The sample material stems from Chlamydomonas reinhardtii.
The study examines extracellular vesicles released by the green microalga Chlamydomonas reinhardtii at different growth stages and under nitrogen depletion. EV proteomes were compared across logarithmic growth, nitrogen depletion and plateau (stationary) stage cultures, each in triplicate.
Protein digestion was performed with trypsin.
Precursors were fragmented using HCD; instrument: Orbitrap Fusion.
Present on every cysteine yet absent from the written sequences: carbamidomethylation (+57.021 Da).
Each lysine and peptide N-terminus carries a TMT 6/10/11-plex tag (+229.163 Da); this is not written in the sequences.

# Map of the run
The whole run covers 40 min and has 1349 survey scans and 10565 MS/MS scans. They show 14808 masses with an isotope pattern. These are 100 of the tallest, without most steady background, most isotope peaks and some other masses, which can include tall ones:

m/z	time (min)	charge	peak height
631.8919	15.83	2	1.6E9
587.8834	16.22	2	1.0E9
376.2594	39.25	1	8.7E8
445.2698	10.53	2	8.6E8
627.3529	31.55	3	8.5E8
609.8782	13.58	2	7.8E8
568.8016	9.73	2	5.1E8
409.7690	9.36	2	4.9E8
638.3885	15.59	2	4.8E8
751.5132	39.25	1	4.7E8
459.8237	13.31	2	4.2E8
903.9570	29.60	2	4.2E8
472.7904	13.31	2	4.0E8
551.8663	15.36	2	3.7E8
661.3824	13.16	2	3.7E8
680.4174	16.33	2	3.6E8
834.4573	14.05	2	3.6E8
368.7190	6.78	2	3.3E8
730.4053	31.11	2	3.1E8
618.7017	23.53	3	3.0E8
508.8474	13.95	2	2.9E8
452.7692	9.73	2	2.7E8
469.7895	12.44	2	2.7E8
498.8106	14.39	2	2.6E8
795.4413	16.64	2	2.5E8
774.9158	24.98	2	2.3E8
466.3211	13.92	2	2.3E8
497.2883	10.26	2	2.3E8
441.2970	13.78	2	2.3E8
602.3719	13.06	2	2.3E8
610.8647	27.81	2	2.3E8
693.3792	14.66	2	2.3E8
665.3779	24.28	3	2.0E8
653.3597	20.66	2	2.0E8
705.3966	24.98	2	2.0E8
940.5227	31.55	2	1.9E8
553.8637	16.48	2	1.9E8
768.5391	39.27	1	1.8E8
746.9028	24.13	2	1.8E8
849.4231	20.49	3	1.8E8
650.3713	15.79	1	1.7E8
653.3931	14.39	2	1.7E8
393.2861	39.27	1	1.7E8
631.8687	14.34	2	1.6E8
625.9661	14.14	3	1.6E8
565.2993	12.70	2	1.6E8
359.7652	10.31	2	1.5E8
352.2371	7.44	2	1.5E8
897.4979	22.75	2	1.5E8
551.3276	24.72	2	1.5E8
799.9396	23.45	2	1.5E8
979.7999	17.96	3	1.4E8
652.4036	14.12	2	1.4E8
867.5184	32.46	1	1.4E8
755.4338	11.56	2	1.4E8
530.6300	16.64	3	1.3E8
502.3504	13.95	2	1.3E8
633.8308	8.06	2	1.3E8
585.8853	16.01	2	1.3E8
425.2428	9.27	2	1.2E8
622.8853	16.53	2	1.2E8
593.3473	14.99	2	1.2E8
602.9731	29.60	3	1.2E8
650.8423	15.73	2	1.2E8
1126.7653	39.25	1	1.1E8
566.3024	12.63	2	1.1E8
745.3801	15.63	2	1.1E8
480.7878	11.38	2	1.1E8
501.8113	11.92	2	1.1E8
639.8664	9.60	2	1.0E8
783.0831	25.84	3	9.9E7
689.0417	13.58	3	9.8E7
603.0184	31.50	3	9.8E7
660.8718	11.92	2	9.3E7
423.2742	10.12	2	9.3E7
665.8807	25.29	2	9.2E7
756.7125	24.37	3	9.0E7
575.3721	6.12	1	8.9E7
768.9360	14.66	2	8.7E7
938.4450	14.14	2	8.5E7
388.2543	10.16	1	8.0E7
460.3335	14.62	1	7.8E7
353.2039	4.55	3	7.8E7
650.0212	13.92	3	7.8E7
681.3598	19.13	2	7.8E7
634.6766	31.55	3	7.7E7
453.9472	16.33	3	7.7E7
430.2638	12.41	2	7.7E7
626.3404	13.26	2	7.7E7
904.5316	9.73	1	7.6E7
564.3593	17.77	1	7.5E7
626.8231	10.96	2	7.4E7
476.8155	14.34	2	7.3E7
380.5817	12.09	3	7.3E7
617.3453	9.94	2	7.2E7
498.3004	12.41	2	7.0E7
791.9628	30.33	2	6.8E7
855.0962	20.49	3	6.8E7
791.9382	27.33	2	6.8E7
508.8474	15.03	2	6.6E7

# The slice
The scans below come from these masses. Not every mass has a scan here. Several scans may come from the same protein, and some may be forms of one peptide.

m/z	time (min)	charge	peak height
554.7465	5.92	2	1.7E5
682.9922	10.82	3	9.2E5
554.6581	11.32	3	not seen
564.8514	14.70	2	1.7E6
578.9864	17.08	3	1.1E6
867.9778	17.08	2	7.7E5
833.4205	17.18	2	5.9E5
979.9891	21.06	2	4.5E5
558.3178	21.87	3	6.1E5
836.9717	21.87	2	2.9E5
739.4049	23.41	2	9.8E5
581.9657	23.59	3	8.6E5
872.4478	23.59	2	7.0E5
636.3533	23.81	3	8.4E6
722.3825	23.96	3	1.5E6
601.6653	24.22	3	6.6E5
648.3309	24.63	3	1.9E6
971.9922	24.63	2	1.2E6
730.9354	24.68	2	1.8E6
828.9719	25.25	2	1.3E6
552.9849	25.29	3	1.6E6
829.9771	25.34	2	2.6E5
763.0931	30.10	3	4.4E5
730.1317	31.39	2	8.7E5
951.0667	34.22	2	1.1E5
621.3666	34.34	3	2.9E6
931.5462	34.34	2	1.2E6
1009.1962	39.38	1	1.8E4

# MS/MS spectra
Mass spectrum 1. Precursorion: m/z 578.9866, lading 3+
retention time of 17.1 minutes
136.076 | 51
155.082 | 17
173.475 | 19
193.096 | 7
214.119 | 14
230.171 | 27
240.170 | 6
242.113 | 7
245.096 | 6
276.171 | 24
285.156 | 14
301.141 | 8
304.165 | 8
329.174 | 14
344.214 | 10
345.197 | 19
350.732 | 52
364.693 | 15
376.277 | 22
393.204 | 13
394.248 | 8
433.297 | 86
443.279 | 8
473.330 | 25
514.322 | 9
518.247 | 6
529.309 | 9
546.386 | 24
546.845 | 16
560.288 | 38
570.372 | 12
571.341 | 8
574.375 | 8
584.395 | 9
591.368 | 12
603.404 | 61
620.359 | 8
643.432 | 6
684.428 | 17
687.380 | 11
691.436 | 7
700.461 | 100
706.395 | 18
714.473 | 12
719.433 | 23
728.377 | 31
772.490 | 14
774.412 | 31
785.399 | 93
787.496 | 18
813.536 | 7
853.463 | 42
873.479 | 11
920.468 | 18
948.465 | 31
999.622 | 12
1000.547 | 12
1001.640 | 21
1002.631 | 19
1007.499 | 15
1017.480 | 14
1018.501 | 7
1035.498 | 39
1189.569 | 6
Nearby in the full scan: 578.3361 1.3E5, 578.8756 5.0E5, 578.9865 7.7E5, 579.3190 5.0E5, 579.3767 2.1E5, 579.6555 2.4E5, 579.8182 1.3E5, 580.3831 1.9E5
What each peak is:
m/z 136.08: imm Y
m/z 155.08: int. GP
m/z 230.17: tag ion
m/z 242.11: int. SPG
m/z 345.20: b1
m/z 350.73: y5++
m/z 376.28: y1
m/z 394.25: y6++
m/z 433.30: y2
m/z 546.39: y3
m/z 560.29: b4
m/z 603.40: y4
m/z 700.46: y5
m/z 728.38: b6
m/z 785.40: b7
m/z 787.50: y6
m/z 920.47: a8
m/z 948.47: b8
m/z 1007.50: a9
m/z 1017.48: b9-H2O
m/z 1035.50: b9
m/z 1189.57: b11
Likeliest peptide: N(deam)GTGPAGYSPGIGK
Confidence: confident
Alternative assignments: none found

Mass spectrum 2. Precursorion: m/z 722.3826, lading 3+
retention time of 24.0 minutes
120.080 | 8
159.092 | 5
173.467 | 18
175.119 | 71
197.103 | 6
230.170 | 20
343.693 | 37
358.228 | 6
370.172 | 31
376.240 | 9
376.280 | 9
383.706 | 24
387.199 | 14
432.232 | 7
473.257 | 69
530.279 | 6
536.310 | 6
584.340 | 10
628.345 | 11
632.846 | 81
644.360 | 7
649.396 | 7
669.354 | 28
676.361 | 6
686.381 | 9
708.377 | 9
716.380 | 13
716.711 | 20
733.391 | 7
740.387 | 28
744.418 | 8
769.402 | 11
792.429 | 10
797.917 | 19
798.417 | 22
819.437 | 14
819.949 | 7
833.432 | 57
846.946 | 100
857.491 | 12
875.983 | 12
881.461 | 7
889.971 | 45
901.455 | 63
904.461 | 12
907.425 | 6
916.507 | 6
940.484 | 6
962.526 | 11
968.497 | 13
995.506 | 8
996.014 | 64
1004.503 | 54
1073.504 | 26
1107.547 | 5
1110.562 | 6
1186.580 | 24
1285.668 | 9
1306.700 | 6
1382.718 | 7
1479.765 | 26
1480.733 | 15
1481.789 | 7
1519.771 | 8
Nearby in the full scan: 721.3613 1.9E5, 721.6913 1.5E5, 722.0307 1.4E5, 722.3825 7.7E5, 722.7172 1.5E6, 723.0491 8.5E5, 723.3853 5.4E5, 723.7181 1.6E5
What each peak is:
m/z 159.09: imm W
m/z 175.12: y1
m/z 230.17: tag ion
m/z 343.69: b5++
m/z 358.23: b2
m/z 370.17: y3-NH3
m/z 383.71: b6-NH3++
m/z 387.20: y3
m/z 432.23: b7-NH3++
m/z 473.26: b3
m/z 530.28: b4
m/z 628.35: y6
m/z 632.85: b11++
m/z 669.35: b5-NH3
m/z 676.36: b12++
m/z 686.38: b5
m/z 716.38: p-H2O+++
m/z 716.71: p-NH3+++
m/z 740.39: y14++
m/z 769.40: b13++
m/z 797.92: b14++
m/z 798.42: b14++ isotope
m/z 833.43: b15++
m/z 846.95: y16++
m/z 881.46: b16-NH3++
m/z 889.97: b16++
m/z 901.46: y8
m/z 904.46: y17++
m/z 962.53: b8-NH3
m/z 996.01: b18++
m/z 1073.50: y10
m/z 1186.58: y11
m/z 1285.67: y12
m/z 1382.72: y13
m/z 1479.77: y14
m/z 1519.77: b13-H2O
Likeliest peptide: GAN(deam)GRPPVIGDSWGALPDR
Confidence: confident
Alternative assignments: none found

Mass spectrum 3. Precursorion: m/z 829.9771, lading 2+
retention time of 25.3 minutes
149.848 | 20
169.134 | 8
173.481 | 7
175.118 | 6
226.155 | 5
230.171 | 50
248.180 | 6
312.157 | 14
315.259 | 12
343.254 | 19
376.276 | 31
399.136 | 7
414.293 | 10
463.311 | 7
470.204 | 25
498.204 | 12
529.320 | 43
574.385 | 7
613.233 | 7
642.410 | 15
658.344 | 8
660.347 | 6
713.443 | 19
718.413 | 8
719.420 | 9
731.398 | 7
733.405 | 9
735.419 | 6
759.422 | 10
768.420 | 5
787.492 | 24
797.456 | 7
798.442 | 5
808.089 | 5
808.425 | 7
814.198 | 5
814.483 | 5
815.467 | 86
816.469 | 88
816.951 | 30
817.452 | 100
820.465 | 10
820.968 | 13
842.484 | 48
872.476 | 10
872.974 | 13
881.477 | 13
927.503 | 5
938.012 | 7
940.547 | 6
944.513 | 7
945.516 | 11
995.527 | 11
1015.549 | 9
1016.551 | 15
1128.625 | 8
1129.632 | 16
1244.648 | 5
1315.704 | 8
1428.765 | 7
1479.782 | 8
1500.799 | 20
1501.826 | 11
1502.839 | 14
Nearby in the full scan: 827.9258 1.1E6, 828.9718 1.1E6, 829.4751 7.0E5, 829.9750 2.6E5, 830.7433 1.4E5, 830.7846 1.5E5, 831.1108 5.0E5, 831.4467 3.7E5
What each peak is:
m/z 230.17: tag ion
m/z 315.26: a1
m/z 343.25: b1
m/z 376.28: y1
m/z 414.29: b2
m/z 529.32: b3
m/z 642.41: b4
m/z 713.44: b5
m/z 718.41: y4
m/z 719.42: y4 isotope
m/z 798.44: y5-NH3
m/z 815.47: y5
m/z 816.47: y5 isotope
m/z 820.47: p-NH3++
m/z 820.97: p-NH3++ isotope
m/z 842.48: b6
m/z 944.51: y6
m/z 945.52: y6 isotope
m/z 1015.55: y7
m/z 1016.55: y7 isotope
m/z 1128.63: y8
m/z 1129.63: y8 isotope
Likeliest peptide: LADIAEPPNMK isolated at M+2
Confidence: confident
Alternative assignments: none found

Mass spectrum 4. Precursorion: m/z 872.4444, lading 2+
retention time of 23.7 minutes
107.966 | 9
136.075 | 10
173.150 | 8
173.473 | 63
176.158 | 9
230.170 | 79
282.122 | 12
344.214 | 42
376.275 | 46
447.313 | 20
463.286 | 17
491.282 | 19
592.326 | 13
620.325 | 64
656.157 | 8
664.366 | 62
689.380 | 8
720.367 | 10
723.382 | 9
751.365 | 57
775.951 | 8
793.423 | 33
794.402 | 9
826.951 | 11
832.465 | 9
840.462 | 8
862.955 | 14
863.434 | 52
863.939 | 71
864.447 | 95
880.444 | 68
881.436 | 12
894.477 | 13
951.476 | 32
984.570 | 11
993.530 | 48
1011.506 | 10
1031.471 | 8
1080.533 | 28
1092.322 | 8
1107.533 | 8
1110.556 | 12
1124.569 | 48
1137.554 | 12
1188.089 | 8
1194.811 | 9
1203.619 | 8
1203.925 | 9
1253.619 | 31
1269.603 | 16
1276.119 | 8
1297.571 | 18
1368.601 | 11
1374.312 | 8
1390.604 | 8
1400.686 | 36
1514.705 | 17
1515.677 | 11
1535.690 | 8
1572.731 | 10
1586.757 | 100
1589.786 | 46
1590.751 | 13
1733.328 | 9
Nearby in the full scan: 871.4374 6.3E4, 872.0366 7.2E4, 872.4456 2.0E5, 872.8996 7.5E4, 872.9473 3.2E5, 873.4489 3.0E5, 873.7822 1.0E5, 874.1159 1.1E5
What each peak is:
m/z 230.17: tag ion
m/z 344.21: b1
m/z 376.28: y1
m/z 447.31: y2
m/z 463.29: a2
m/z 491.28: b2
m/z 592.33: a3
m/z 620.33: b3
m/z 664.37: y4
m/z 751.37: b4
m/z 793.42: y5
m/z 863.43: p-H2O++
m/z 863.94: p-NH3++
m/z 864.45: b5
m/z 880.44: y6
m/z 951.48: b6
m/z 993.53: y7
m/z 1080.53: b7
m/z 1107.53: y8-NH3
m/z 1124.57: y8
m/z 1137.55: b8
m/z 1253.62: y9
m/z 1297.57: b9
m/z 1368.60: b10
m/z 1400.69: y10
Likeliest peptide: NFEMLSEGCAK
Confidence: confident
Alternative assignments: none found

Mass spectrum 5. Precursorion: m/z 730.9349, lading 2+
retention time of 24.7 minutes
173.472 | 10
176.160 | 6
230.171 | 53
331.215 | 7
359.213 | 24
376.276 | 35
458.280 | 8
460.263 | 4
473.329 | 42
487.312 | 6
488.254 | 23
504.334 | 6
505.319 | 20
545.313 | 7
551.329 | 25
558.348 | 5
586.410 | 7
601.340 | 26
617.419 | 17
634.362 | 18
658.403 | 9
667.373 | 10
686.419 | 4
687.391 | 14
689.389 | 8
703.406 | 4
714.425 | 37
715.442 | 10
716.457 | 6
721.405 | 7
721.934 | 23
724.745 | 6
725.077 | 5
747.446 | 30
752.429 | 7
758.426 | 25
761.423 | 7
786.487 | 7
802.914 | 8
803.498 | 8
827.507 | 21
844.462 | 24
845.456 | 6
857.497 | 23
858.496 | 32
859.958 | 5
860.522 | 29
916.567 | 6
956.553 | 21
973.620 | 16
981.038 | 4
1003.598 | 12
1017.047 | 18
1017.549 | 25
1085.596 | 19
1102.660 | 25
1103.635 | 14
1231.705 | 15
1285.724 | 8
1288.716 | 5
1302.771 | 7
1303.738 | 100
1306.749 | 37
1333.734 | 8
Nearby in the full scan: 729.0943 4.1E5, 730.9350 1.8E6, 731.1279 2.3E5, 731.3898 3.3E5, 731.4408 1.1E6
What each peak is:
m/z 230.17: tag ion
m/z 331.22: a1
m/z 359.21: b1
m/z 376.28: y1
m/z 460.26: a2
m/z 487.31: y6++
m/z 488.25: b2
m/z 505.32: y2
m/z 601.34: b3
m/z 634.36: y3
m/z 714.43: b4
m/z 721.93: p-H2O++
m/z 747.45: y4
m/z 827.51: b5
m/z 860.52: y5
m/z 956.55: b6
m/z 973.62: y6
m/z 1085.60: b7
m/z 1102.66: y7
Likeliest peptide: EELLLEEK
Confidence: confident
Alternative assignments: none found

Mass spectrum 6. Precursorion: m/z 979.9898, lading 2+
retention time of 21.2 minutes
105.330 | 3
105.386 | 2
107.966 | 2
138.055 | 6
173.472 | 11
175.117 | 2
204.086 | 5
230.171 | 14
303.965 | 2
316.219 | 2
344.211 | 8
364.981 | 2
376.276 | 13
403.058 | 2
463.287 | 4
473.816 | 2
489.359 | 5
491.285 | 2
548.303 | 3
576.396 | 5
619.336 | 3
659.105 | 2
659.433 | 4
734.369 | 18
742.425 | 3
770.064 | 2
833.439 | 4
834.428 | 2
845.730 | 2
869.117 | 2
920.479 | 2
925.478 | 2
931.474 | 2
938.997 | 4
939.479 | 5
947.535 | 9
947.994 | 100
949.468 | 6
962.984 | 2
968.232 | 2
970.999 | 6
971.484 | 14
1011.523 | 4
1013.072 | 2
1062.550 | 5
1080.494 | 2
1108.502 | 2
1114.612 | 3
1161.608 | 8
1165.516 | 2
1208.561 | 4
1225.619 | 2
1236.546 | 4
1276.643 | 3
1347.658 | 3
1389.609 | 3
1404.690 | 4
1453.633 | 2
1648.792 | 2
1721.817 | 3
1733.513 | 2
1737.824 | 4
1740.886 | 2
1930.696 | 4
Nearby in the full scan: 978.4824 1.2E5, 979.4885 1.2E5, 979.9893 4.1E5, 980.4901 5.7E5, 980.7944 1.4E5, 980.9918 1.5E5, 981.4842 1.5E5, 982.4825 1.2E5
What each peak is:
m/z 230.17: tag ion
m/z 316.22: a1
m/z 344.21: b1
m/z 376.28: y1
m/z 463.29: a2
m/z 489.36: y2
m/z 491.29: b2
m/z 548.30: b3
m/z 576.40: y3
m/z 619.34: b4
m/z 659.43: y4-CH4SO
m/z 734.37: b5
m/z 833.44: b6
m/z 947.99: p-CH4SO++
m/z 971.00: p-H2O++
m/z 971.48: p-NH3++
m/z 1011.52: y7
m/z 1062.55: y8-CH4SO
m/z 1080.49: a8
m/z 1108.50: b8
m/z 1161.61: y9-CH4SO
m/z 1165.52: b9
m/z 1208.56: a10
m/z 1225.62: y9
m/z 1236.55: b10
m/z 1276.64: y10-CH4SO
Likeliest peptide: NFGADVDCGAM(ox)SIK
Confidence: confident
Alternative assignments: none found

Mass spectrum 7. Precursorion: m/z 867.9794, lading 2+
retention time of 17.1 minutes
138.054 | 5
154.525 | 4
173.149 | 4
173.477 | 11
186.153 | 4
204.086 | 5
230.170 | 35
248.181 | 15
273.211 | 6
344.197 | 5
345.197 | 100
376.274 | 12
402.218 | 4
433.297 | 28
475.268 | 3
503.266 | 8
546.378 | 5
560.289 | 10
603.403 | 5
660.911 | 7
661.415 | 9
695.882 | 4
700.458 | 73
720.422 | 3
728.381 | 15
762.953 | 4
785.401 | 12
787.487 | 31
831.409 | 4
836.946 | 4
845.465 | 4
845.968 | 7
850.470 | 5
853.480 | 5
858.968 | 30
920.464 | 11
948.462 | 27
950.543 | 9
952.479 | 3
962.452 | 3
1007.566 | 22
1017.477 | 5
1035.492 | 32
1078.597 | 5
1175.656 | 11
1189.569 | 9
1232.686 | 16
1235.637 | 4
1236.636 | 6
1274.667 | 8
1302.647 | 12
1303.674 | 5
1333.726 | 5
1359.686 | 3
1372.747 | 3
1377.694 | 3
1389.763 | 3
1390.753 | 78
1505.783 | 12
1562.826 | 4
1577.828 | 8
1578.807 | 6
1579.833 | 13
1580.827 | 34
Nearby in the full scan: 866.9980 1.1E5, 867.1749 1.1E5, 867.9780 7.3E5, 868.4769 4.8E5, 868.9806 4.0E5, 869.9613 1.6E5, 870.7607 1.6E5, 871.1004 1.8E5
Same neutral mass as scan 1, at another charge and at about the same time. Shared peaks include scan 1's b9, b11, y1, y2, y3, y4, y5 and y6.
What each peak is:
m/z 230.17: tag ion
m/z 345.20: b1
m/z 376.27: y1
m/z 402.22: b2
m/z 433.30: y2
m/z 475.27: a3
m/z 503.27: b3
m/z 546.38: y3
m/z 560.29: b4
m/z 603.40: y4
m/z 695.88: y13++
m/z 700.46: y5
m/z 728.38: b6
m/z 785.40: b7
m/z 787.49: y6
m/z 858.97: p-H2O++
m/z 920.46: a8
m/z 948.46: b8
m/z 950.54: y7
m/z 1007.57: y8
m/z 1017.48: b9-H2O
m/z 1035.49: b9
m/z 1078.60: y9
m/z 1175.66: y10
m/z 1189.57: b11
m/z 1232.69: y11
m/z 1302.65: b12
m/z 1333.73: y12
m/z 1359.69: b13
m/z 1372.75: y13-H2O
m/z 1390.75: y13
Likeliest peptide: N(deam)GTGPAGYSPGIGK
Confidence: confident
Alternative assignments: none found

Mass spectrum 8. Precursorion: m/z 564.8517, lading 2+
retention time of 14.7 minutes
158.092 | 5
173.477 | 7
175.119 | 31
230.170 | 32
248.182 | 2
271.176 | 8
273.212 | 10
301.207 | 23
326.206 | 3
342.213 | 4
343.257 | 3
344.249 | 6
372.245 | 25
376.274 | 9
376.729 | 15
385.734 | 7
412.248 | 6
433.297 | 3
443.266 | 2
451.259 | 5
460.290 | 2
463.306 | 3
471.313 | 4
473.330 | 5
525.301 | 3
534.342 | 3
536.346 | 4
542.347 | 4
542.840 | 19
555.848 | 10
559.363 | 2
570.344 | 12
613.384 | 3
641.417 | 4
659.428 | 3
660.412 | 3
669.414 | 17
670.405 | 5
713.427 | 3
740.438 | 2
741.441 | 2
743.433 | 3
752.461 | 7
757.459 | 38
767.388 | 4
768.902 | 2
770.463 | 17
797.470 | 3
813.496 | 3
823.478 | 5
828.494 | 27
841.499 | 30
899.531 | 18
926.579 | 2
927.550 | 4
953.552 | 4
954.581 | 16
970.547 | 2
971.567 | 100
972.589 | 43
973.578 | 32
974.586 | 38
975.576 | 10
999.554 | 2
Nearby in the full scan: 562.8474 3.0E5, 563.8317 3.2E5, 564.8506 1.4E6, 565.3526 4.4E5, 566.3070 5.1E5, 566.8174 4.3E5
What each peak is:
m/z 158.09: y1-NH3
m/z 175.12: y1
m/z 230.17: tag ion
m/z 271.18: y2-NH3
m/z 273.21: a1
m/z 301.21: b1
m/z 342.21: y3-NH3
m/z 344.25: a2
m/z 372.25: b2
m/z 443.27: y4-NH3
m/z 460.29: y4
m/z 542.35: a4
m/z 555.85: p-H2O++
m/z 559.36: y5
m/z 570.34: b4
m/z 641.42: a5
m/z 660.41: y6
m/z 669.41: b5
m/z 740.44: y7-NH3
m/z 752.46: b6-H2O
m/z 757.46: y7
m/z 770.46: b6
m/z 828.49: y8
m/z 841.50: b7
m/z 954.58: b8
Likeliest peptide: AAPTVTALR
Confidence: confident
Alternative assignments: none found

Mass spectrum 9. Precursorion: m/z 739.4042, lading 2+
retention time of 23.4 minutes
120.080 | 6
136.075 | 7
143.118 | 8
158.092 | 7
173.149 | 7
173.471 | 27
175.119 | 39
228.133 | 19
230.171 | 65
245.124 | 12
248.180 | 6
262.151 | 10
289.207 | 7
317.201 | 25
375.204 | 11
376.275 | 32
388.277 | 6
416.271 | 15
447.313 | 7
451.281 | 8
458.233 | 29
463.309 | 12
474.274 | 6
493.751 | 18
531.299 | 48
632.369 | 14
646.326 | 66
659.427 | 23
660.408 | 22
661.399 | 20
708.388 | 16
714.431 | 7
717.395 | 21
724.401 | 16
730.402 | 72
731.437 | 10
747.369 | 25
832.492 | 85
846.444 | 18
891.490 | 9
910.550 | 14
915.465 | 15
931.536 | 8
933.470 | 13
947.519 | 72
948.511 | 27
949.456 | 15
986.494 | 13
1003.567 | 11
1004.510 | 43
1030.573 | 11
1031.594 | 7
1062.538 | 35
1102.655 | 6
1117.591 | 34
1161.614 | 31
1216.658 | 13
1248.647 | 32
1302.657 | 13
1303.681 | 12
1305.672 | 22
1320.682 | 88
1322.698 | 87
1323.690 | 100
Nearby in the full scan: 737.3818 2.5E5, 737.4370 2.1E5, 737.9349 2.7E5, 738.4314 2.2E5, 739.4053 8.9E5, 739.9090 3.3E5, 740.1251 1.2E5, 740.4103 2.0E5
What each peak is:
m/z 158.09: y1-NH3
m/z 175.12: y1
m/z 230.17: tag ion
m/z 245.12: y2-NH3
m/z 262.15: y2
m/z 289.21: a1
m/z 317.20: b1
m/z 388.28: a2
m/z 416.27: b2
m/z 531.30: b3
m/z 632.37: y6
m/z 646.33: b4
m/z 730.40: p-H2O++
m/z 731.44: y7
m/z 747.37: b5
m/z 832.49: y8
m/z 846.44: b6
m/z 915.47: b7-H2O
m/z 933.47: b7
m/z 947.52: y9
m/z 986.49: b8-H2O
m/z 1004.51: b8
m/z 1062.54: y10
m/z 1117.59: b9
m/z 1161.61: y11
m/z 1216.66: b10
m/z 1303.68: b11
Likeliest peptide: SVDDTVSALVSR
Confidence: confident
Alternative assignments: none found

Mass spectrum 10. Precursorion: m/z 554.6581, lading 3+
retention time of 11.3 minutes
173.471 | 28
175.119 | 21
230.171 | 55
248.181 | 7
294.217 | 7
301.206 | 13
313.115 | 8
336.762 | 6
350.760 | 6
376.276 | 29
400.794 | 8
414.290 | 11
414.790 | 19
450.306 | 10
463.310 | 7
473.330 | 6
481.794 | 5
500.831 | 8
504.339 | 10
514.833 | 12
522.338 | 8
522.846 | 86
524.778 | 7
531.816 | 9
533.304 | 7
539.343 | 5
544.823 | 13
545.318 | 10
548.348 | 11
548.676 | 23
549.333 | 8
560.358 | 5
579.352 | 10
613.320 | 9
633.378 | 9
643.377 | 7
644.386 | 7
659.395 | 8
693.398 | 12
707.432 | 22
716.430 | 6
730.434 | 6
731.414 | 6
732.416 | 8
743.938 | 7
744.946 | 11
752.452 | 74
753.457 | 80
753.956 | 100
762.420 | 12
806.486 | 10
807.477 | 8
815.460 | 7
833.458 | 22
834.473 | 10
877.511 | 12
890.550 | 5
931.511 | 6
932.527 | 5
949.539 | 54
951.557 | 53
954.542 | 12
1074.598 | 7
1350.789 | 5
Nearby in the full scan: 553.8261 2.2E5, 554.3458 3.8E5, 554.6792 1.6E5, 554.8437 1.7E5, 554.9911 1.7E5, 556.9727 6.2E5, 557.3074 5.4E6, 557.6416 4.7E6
What each peak is: none made
Likeliest peptide: none found

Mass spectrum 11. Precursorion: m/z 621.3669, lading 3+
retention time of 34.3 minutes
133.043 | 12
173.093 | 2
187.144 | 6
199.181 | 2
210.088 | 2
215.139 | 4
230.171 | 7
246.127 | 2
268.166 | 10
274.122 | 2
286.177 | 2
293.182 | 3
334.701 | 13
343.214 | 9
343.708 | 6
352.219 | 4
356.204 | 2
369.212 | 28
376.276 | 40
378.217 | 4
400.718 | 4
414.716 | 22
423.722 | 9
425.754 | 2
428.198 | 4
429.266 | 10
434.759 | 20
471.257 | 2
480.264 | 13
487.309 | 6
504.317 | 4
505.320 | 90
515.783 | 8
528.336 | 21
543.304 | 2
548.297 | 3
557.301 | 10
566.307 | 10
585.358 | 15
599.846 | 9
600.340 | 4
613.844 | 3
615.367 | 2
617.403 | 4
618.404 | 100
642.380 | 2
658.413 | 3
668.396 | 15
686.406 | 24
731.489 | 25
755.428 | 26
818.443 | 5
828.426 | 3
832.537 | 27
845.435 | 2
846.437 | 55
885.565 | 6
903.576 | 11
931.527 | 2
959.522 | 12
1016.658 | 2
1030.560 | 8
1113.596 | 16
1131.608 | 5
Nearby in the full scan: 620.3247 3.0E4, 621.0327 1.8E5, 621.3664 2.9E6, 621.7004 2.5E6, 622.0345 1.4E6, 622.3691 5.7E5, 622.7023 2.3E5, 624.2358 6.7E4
What each peak is:
m/z 133.04: imm C(cam)
m/z 173.09: int. AT
m/z 187.14: int. TL-CO
m/z 215.14: int. TL
m/z 230.17: tag ion
m/z 246.13: int. CL-CO
m/z 268.17: int. LAT-H2O
m/z 274.12: int. CL
m/z 286.18: int. LAT
m/z 376.28: y1
m/z 429.27: b3
m/z 487.31: y2-H2O
m/z 505.32: y2
m/z 528.34: b4
m/z 585.36: b5
m/z 615.37: p-H2O+++
m/z 618.40: y3
m/z 658.41: a6
m/z 668.40: b6-H2O
m/z 686.41: b6
m/z 731.49: y4
m/z 818.44: a7
m/z 828.43: b7-H2O
m/z 832.54: y5
m/z 846.44: b7
m/z 885.57: y6-H2O
m/z 903.58: y6
m/z 931.53: a8
m/z 959.52: b8
m/z 1016.66: y7
m/z 1030.56: b9
m/z 1113.60: b10-H2O
m/z 1131.61: b10
Likeliest peptide: AGAVGTCLATLLEK
Confidence: confident
Alternative assignments: none found

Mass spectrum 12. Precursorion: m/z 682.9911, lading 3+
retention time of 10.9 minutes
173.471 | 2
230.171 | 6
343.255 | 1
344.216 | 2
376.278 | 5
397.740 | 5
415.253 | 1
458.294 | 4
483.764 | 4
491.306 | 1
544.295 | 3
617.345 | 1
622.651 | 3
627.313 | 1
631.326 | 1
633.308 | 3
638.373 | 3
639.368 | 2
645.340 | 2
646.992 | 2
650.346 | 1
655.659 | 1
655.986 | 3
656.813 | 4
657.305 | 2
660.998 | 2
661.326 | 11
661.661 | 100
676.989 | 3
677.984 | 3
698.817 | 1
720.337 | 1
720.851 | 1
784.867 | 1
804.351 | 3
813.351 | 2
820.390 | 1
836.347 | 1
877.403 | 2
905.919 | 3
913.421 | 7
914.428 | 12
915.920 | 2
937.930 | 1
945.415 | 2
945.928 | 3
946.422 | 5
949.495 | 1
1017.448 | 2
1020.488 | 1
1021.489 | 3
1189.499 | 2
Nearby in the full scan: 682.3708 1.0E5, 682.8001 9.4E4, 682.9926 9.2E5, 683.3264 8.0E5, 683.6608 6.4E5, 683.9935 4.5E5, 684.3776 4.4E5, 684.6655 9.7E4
What each peak is:
m/z 230.17: tag ion
m/z 344.22: b1
m/z 376.28: y1
m/z 397.74: y4++
m/z 415.25: b2
m/z 483.76: y6++
m/z 491.31: y2
m/z 544.30: b3
m/z 617.35: a4
m/z 638.37: y3
m/z 645.34: b4
m/z 661.66: p-CH4SO+++
m/z 676.99: p-H2O+++
m/z 836.35: b12++
m/z 949.50: y6-NH3
m/z 1017.45: b7-CH4SO
m/z 1189.50: b9-CH4SO
Likeliest peptide: NAETM(ox)CEGDRFDK
Confidence: fairly confident
Alternative assignments: none found

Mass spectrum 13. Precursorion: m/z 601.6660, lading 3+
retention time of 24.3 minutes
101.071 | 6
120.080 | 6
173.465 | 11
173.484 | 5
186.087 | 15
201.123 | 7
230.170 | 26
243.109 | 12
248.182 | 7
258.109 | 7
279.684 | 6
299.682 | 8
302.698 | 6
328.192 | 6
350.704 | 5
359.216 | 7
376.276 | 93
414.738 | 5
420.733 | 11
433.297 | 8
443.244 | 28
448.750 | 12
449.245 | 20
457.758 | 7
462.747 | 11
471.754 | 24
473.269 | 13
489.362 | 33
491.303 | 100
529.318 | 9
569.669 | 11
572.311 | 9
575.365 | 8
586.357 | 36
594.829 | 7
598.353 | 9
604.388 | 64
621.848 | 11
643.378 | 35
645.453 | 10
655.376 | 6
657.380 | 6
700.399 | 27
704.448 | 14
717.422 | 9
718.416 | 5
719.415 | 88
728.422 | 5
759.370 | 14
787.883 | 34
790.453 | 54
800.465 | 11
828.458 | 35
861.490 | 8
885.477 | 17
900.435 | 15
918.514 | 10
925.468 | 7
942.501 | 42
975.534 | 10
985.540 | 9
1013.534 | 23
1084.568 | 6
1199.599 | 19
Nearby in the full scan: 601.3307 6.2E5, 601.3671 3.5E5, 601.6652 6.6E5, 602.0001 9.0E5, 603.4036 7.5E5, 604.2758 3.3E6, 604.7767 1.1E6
What each peak is:
m/z 101.07: imm Q
m/z 186.09: int. GQ
m/z 230.17: tag ion
m/z 243.11: int. GGQ
m/z 258.11: int. AAD
m/z 302.70: y3++
m/z 376.28: y1
m/z 473.27: b2
m/z 491.30: y2
m/z 586.36: b3
m/z 604.39: y3
m/z 643.38: b4
m/z 700.40: b5
m/z 719.42: y4
m/z 790.45: y5
m/z 800.47: a6
m/z 828.46: b6
m/z 861.49: y6
m/z 885.48: b7
m/z 918.51: y7
m/z 925.47: b8-NH3
m/z 942.50: b8
m/z 975.53: y8
m/z 985.54: a9
m/z 1013.53: b9
m/z 1084.57: b10
m/z 1199.60: b11
Likeliest peptide: GWLGGQGGAADLDK
Confidence: confident
Alternative assignments: none found

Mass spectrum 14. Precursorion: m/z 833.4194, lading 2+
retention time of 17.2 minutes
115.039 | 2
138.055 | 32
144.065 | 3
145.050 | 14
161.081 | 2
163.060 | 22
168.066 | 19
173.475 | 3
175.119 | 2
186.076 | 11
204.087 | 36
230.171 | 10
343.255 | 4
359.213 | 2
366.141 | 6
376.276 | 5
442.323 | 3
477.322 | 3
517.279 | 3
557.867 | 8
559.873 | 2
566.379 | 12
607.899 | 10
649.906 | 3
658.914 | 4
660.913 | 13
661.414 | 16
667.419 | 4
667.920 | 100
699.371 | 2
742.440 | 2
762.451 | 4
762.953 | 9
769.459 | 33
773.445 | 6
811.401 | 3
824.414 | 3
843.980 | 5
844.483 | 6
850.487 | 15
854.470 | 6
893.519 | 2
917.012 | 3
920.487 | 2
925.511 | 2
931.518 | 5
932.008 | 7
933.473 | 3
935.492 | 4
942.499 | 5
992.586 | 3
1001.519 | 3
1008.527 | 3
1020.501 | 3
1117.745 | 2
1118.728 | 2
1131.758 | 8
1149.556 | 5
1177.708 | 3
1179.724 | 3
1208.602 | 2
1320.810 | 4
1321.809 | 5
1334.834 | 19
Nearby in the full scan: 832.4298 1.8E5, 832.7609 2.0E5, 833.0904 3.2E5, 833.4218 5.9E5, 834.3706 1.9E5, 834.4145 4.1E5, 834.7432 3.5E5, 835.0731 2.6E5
What each peak is: none made
Likeliest peptide: no reliable match

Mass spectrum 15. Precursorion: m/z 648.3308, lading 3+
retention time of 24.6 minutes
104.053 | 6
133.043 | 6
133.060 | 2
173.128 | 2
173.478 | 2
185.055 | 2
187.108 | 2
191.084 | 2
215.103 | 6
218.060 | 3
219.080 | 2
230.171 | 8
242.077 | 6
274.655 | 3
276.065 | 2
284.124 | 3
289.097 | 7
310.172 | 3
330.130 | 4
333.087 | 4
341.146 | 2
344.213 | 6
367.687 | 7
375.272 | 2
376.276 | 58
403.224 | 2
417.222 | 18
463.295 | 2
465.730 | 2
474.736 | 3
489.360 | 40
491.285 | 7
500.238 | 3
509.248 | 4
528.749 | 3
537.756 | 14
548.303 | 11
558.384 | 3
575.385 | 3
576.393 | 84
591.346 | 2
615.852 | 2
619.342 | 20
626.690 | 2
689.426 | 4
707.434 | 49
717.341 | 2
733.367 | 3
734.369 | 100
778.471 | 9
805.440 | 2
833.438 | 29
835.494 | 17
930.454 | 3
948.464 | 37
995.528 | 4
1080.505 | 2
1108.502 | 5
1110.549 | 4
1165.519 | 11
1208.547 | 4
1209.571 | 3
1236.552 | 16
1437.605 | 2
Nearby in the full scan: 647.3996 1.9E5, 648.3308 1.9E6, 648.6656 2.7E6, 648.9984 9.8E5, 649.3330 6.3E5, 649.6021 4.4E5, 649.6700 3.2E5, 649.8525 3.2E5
Compared with scan 6, this peptide measures about 15.99 Da lighter. The peaks in common include that scan's b5, b6, b8, b9, b10, y1, y2 and y3. Moved by the same mass: scan 6's y7 to 995.53.
What each peak is:
m/z 104.05: imm M
m/z 133.04: imm C(cam)
m/z 187.11: int. DV-CO
m/z 191.08: int. MS-CO
m/z 215.10: int. DV
m/z 218.06: int. CG
m/z 219.08: int. MS
m/z 230.17: tag ion
m/z 276.07: int. DC
m/z 289.10: int. CGA
m/z 330.13: int. DVD
m/z 333.09: int. DCG
m/z 344.21: b1
m/z 376.28: y1
m/z 489.36: y2
m/z 491.29: b2
m/z 548.30: b3
m/z 558.38: y3-H2O
m/z 576.39: y3
m/z 591.35: a4
m/z 619.34: b4
m/z 689.43: y4-H2O
m/z 707.43: y4
m/z 717.34: b5-NH3
m/z 734.37: b5
m/z 778.47: y5
m/z 805.44: a6
m/z 833.44: b6
m/z 835.49: y6
m/z 930.45: b7-H2O
m/z 948.46: b7
m/z 995.53: y7
m/z 1080.51: a8
m/z 1108.50: b8
m/z 1110.55: y8
m/z 1165.52: b9
m/z 1236.55: b10
m/z 1437.61: b12-NH3
Likeliest peptide: NFGADVDCGAMSIK
Confidence: confident
Alternative assignments: none found

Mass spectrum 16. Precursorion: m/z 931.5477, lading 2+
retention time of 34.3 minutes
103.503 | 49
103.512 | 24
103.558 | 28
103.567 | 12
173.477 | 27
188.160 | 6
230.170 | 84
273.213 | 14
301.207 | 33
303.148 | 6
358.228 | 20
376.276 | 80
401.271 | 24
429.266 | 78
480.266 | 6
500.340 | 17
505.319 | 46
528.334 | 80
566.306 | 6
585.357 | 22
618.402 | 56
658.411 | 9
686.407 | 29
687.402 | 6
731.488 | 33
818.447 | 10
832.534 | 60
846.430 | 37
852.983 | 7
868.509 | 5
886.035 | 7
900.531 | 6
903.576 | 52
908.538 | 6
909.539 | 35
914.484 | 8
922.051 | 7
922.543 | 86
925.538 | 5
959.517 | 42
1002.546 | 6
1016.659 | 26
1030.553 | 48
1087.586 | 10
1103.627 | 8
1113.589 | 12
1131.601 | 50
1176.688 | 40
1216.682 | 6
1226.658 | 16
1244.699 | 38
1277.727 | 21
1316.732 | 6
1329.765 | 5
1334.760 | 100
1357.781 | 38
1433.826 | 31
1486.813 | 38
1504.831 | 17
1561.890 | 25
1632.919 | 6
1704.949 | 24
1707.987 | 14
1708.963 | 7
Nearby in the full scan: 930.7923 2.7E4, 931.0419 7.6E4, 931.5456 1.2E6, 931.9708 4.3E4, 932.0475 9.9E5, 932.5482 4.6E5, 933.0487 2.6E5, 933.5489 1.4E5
The same neutral mass as scan 11, at another charge and at about the same time. The peaks in common include that scan's b10, y1, y2, y3, y4, y5, y6 and y7.
What each peak is:
m/z 230.17: tag ion
m/z 273.21: a1
m/z 301.21: b1
m/z 358.23: b2
m/z 376.28: y1
m/z 401.27: a3
m/z 429.27: b3
m/z 500.34: a4
m/z 505.32: y2
m/z 528.33: b4
m/z 585.36: b5
m/z 618.40: y3
m/z 658.41: a6
m/z 686.41: b6
m/z 731.49: y4
m/z 832.53: y5
m/z 846.43: b7
m/z 903.58: y6
m/z 922.54: p-H2O++
m/z 959.52: b8
m/z 1016.66: y7
m/z 1030.55: b9
m/z 1113.59: b10-H2O
m/z 1131.60: b10
m/z 1176.69: y8
m/z 1244.70: b11
m/z 1277.73: y9
m/z 1316.73: y10-H2O
m/z 1334.76: y10
m/z 1357.78: b12
m/z 1433.83: y11
m/z 1486.81: b13
m/z 1561.89: y13
Likeliest peptide: AGAVGTCLATLLEK
Confidence: confident
Alternative assignments: none found

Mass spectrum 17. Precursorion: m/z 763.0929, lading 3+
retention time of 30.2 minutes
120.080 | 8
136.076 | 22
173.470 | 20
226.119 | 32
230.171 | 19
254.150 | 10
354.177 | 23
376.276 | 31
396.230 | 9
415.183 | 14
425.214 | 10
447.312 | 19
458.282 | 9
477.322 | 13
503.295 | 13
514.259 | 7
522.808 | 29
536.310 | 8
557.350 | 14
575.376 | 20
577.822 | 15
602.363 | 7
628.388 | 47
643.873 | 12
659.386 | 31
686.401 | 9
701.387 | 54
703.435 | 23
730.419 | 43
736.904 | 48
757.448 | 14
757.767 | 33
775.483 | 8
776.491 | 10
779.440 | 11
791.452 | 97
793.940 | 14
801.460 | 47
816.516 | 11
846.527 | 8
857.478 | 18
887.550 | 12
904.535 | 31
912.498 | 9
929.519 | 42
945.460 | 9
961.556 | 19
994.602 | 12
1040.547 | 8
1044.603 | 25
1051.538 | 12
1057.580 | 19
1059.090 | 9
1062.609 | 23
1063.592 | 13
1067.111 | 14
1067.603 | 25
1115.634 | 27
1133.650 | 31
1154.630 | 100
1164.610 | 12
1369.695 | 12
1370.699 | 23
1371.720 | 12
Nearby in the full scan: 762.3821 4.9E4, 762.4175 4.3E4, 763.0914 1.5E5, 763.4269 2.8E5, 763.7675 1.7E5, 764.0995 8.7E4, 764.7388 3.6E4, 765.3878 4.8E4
What each peak is:
m/z 136.08: imm Y
m/z 226.12: int. PQ
m/z 230.17: tag ion
m/z 354.18: int. PQQ
m/z 425.21: int. APQQ
m/z 458.28: b2
m/z 503.30: y5
m/z 557.35: b3
m/z 577.82: y12++
m/z 602.36: y6
m/z 628.39: b4
m/z 659.39: y7
m/z 730.42: y8
m/z 791.45: b5
m/z 801.46: y9
m/z 904.54: b6
m/z 912.50: y10-NH3
m/z 929.52: y10
m/z 961.56: b7
m/z 1040.55: y11-NH3
m/z 1044.60: b8-H2O
m/z 1057.58: y11
m/z 1062.61: b8
m/z 1115.63: b9-H2O
m/z 1133.65: b9
m/z 1154.63: y12
Likeliest peptide: LDVAYLGTAPQQAAGVVTAGR
Confidence: confident
Alternative assignments: none found

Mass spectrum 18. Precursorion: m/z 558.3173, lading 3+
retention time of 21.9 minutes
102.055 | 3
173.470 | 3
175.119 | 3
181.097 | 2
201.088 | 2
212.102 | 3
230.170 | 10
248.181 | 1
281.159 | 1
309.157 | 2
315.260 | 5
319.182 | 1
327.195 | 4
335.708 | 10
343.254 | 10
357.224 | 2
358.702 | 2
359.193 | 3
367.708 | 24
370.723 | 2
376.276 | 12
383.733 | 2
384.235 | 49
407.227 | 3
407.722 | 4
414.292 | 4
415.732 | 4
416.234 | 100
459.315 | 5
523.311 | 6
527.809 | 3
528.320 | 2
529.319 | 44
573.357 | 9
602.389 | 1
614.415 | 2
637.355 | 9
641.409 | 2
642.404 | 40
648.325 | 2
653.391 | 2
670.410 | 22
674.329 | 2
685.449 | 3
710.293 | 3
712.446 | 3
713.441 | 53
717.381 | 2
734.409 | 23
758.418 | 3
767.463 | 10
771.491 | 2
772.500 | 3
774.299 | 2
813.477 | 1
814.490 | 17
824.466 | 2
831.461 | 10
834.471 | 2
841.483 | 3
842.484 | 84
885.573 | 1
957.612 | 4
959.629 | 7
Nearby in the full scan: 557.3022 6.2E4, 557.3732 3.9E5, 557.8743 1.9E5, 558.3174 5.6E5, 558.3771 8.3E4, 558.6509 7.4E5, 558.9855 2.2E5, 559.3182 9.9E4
What each peak is:
m/z 102.06: imm E
m/z 201.09: int. AE
m/z 212.10: int. PN
m/z 230.17: tag ion
m/z 309.16: int. PPN
m/z 315.26: a1
m/z 319.18: y3++
m/z 335.71: y4-CH4SO++
m/z 343.25: b1
m/z 359.19: y4-NH3++
m/z 367.71: y4++
m/z 376.28: y1
m/z 384.24: y5-CH4SO++
m/z 407.72: y5-NH3++
m/z 414.29: b2
m/z 416.23: y5++
m/z 459.32: y2-CH4SO
m/z 523.31: y2
m/z 529.32: b3
m/z 573.36: y3-CH4SO
m/z 637.36: y3
m/z 642.40: b4
m/z 670.41: y4-CH4SO
m/z 685.45: a5
m/z 713.44: b5
m/z 717.38: y4-NH3
m/z 734.41: y4
m/z 767.46: y5-CH4SO
m/z 814.49: a6
m/z 824.47: b6-H2O
m/z 831.46: y5
m/z 842.48: b6
Likeliest peptide: LADIAEPPNM(ox)K
Confidence: confident
Alternative assignments: none found

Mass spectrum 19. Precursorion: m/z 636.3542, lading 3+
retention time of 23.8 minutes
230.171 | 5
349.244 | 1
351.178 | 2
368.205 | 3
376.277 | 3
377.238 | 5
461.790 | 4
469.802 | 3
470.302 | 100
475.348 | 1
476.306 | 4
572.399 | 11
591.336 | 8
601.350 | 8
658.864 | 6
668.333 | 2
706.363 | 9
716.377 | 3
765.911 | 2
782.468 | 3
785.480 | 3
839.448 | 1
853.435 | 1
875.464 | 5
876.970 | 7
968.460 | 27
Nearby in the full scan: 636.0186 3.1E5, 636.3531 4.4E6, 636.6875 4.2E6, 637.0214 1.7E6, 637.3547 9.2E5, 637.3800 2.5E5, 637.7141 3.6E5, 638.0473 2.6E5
What each peak is:
m/z 230.17: tag ion
m/z 349.24: a1
m/z 368.21: int. PNR
m/z 376.28: y1
m/z 377.24: b1
m/z 461.79: y6-NH3++
m/z 470.30: y6++
m/z 475.35: y2
m/z 476.31: b2
m/z 572.40: y3
m/z 591.34: b3
m/z 601.35: y8++
m/z 658.86: y9++
m/z 668.33: b9++
m/z 706.36: b4
m/z 716.38: y10++
m/z 765.91: y11++
m/z 853.44: b5
m/z 968.46: b6
Likeliest peptide: FVN(deam)DFDPNRPVK
Confidence: confident
Alternative assignments: none found

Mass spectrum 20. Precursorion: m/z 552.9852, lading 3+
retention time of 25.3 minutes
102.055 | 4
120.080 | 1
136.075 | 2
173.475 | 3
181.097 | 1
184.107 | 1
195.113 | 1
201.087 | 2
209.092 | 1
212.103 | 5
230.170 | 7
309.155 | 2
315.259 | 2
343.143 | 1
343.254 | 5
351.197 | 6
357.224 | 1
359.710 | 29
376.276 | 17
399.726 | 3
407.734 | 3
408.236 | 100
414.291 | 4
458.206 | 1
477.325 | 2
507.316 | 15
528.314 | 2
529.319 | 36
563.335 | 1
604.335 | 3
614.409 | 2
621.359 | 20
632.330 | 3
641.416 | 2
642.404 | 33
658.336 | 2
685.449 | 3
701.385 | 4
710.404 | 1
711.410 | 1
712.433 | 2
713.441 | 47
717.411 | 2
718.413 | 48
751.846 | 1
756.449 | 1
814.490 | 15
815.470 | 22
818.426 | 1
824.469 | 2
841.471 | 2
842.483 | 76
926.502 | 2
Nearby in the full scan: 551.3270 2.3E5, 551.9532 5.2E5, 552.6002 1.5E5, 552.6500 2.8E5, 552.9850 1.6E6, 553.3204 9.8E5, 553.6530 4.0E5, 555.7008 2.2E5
Compared with scan 18, this peptide measures about 16.00 Da lighter. The peaks in common include scan 18's b1, b2, b3, b4, b5, b6 and y1. Moved by the same mass, divided by the ion's charge: scan 18's y2 to 507.32, y3 to 621.36, y4 to 718.41, y4++ to 359.71, y5 to 815.47.
What each peak is:
m/z 102.06: imm E
m/z 184.11: int. PN-CO
m/z 195.11: int. PP
m/z 201.09: int. AE
m/z 212.10: int. PN
m/z 230.17: tag ion
m/z 309.16: int. PPN
m/z 315.26: a1
m/z 343.14: int. PNM
m/z 343.25: b1
m/z 351.20: y4-NH3++
m/z 359.71: y4++
m/z 376.28: y1
m/z 399.73: y5-NH3++
m/z 408.24: y5++
m/z 414.29: b2
m/z 507.32: y2
m/z 529.32: b3
m/z 604.34: y3-NH3
m/z 614.41: a4
m/z 621.36: y3
m/z 642.40: b4
m/z 685.45: a5
m/z 701.39: y4-NH3
m/z 713.44: b5
m/z 718.41: y4
m/z 814.49: a6
m/z 815.47: y5
m/z 824.47: b6-H2O
m/z 842.48: b6
m/z 926.50: y6-H2O
Likeliest peptide: LADIAEPPNMK
Confidence: confident
Alternative assignments: none found

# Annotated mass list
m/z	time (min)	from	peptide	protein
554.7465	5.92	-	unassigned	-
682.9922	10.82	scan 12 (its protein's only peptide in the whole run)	NAETM(ox)CEGDRFDK	KAP (rests on one peptide)
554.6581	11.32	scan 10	unassigned	-
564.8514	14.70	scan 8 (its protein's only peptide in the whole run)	AAPTVTALR	DoxX family protein (A8IRP5) (rests on one peptide)
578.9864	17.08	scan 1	N(deam)GTGPAGYSPGIGK	lhcb5
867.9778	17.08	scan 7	N(deam)GTGPAGYSPGIGK	lhcb5
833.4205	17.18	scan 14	unassigned	-
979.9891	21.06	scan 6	NFGADVDCGAM(ox)SIK	Pherophorin domain-containing protein (A0A2K3DW03)
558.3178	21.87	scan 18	LADIAEPPNM(ox)K	Golgi apparatus protein 1 (A0A2K3D2H8)
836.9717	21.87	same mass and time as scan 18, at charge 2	LADIAEPPNM(ox)K	Golgi apparatus protein 1 (A0A2K3D2H8)
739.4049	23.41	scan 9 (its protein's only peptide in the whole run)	SVDDTVSALVSR	Sulfatase N-terminal domain-containing protein (A0A2K3E0V8) (rests on one peptide)
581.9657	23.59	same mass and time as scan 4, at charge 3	NFEMLSEGCAK	Golgi apparatus protein 1 (A0A2K3D2H8)
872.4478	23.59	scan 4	NFEMLSEGCAK	Golgi apparatus protein 1 (A0A2K3D2H8)
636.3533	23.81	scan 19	FVN(deam)DFDPNRPVK	Pherophorin domain-containing protein (A0A2K3DW03)
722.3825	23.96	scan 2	GAN(deam)GRPPVIGDSWGALPDR	Peptidase M11 gametolysin domain-containing protein (A0A2K3DP12)
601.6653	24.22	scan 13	GWLGGQGGAADLDK	lhcb5
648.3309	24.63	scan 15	NFGADVDCGAMSIK	Pherophorin domain-containing protein (A0A2K3DW03)
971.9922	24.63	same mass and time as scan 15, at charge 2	NFGADVDCGAMSIK	Pherophorin domain-containing protein (A0A2K3DW03)
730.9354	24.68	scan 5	EELLLEEK	Golgi apparatus protein 1 (A0A2K3D2H8)
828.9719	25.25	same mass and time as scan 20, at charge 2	LADIAEPPNMK	Golgi apparatus protein 1 (A0A2K3D2H8)
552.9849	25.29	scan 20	LADIAEPPNMK	Golgi apparatus protein 1 (A0A2K3D2H8)
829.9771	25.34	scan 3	LADIAEPPNMK isolated at M+2	Golgi apparatus protein 1 (A0A2K3D2H8)
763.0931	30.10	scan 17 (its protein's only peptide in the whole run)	LDVAYLGTAPQQAAGVVTAGR	Uncharacterized protein (A0A2K3DYT9) (rests on one peptide)
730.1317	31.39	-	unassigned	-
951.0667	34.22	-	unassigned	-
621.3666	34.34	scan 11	AGAVGTCLATLLEK	Golgi apparatus protein 1 (A0A2K3D2H8)
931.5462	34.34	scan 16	AGAVGTCLATLLEK	Golgi apparatus protein 1 (A0A2K3D2H8)
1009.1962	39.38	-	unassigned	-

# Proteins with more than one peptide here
- Scans 1, 7 and 13: 2 peptides of Chlorophyll a-b binding protein, chloroplastic (lhcb5, Q9FEK6). These scans cover residues 38-51 and 185-198 of its 289 residues.
- Scans 3, 4, 5, 11, 16, 18 and 20: 4 peptides of Golgi apparatus protein 1 (CHLRE_12g512000v5, A0A2K3D2H8). These scans cover residues 789-796, 899-909, 951-964 and 998-1008 of its 1094 residues.
- Scans 6, 15 and 19: 2 peptides of Pherophorin domain-containing protein (CHLRE_03g155300v5, A0A2K3DW03). These scans cover residues 516-527 and 631-644 of its 756 residues.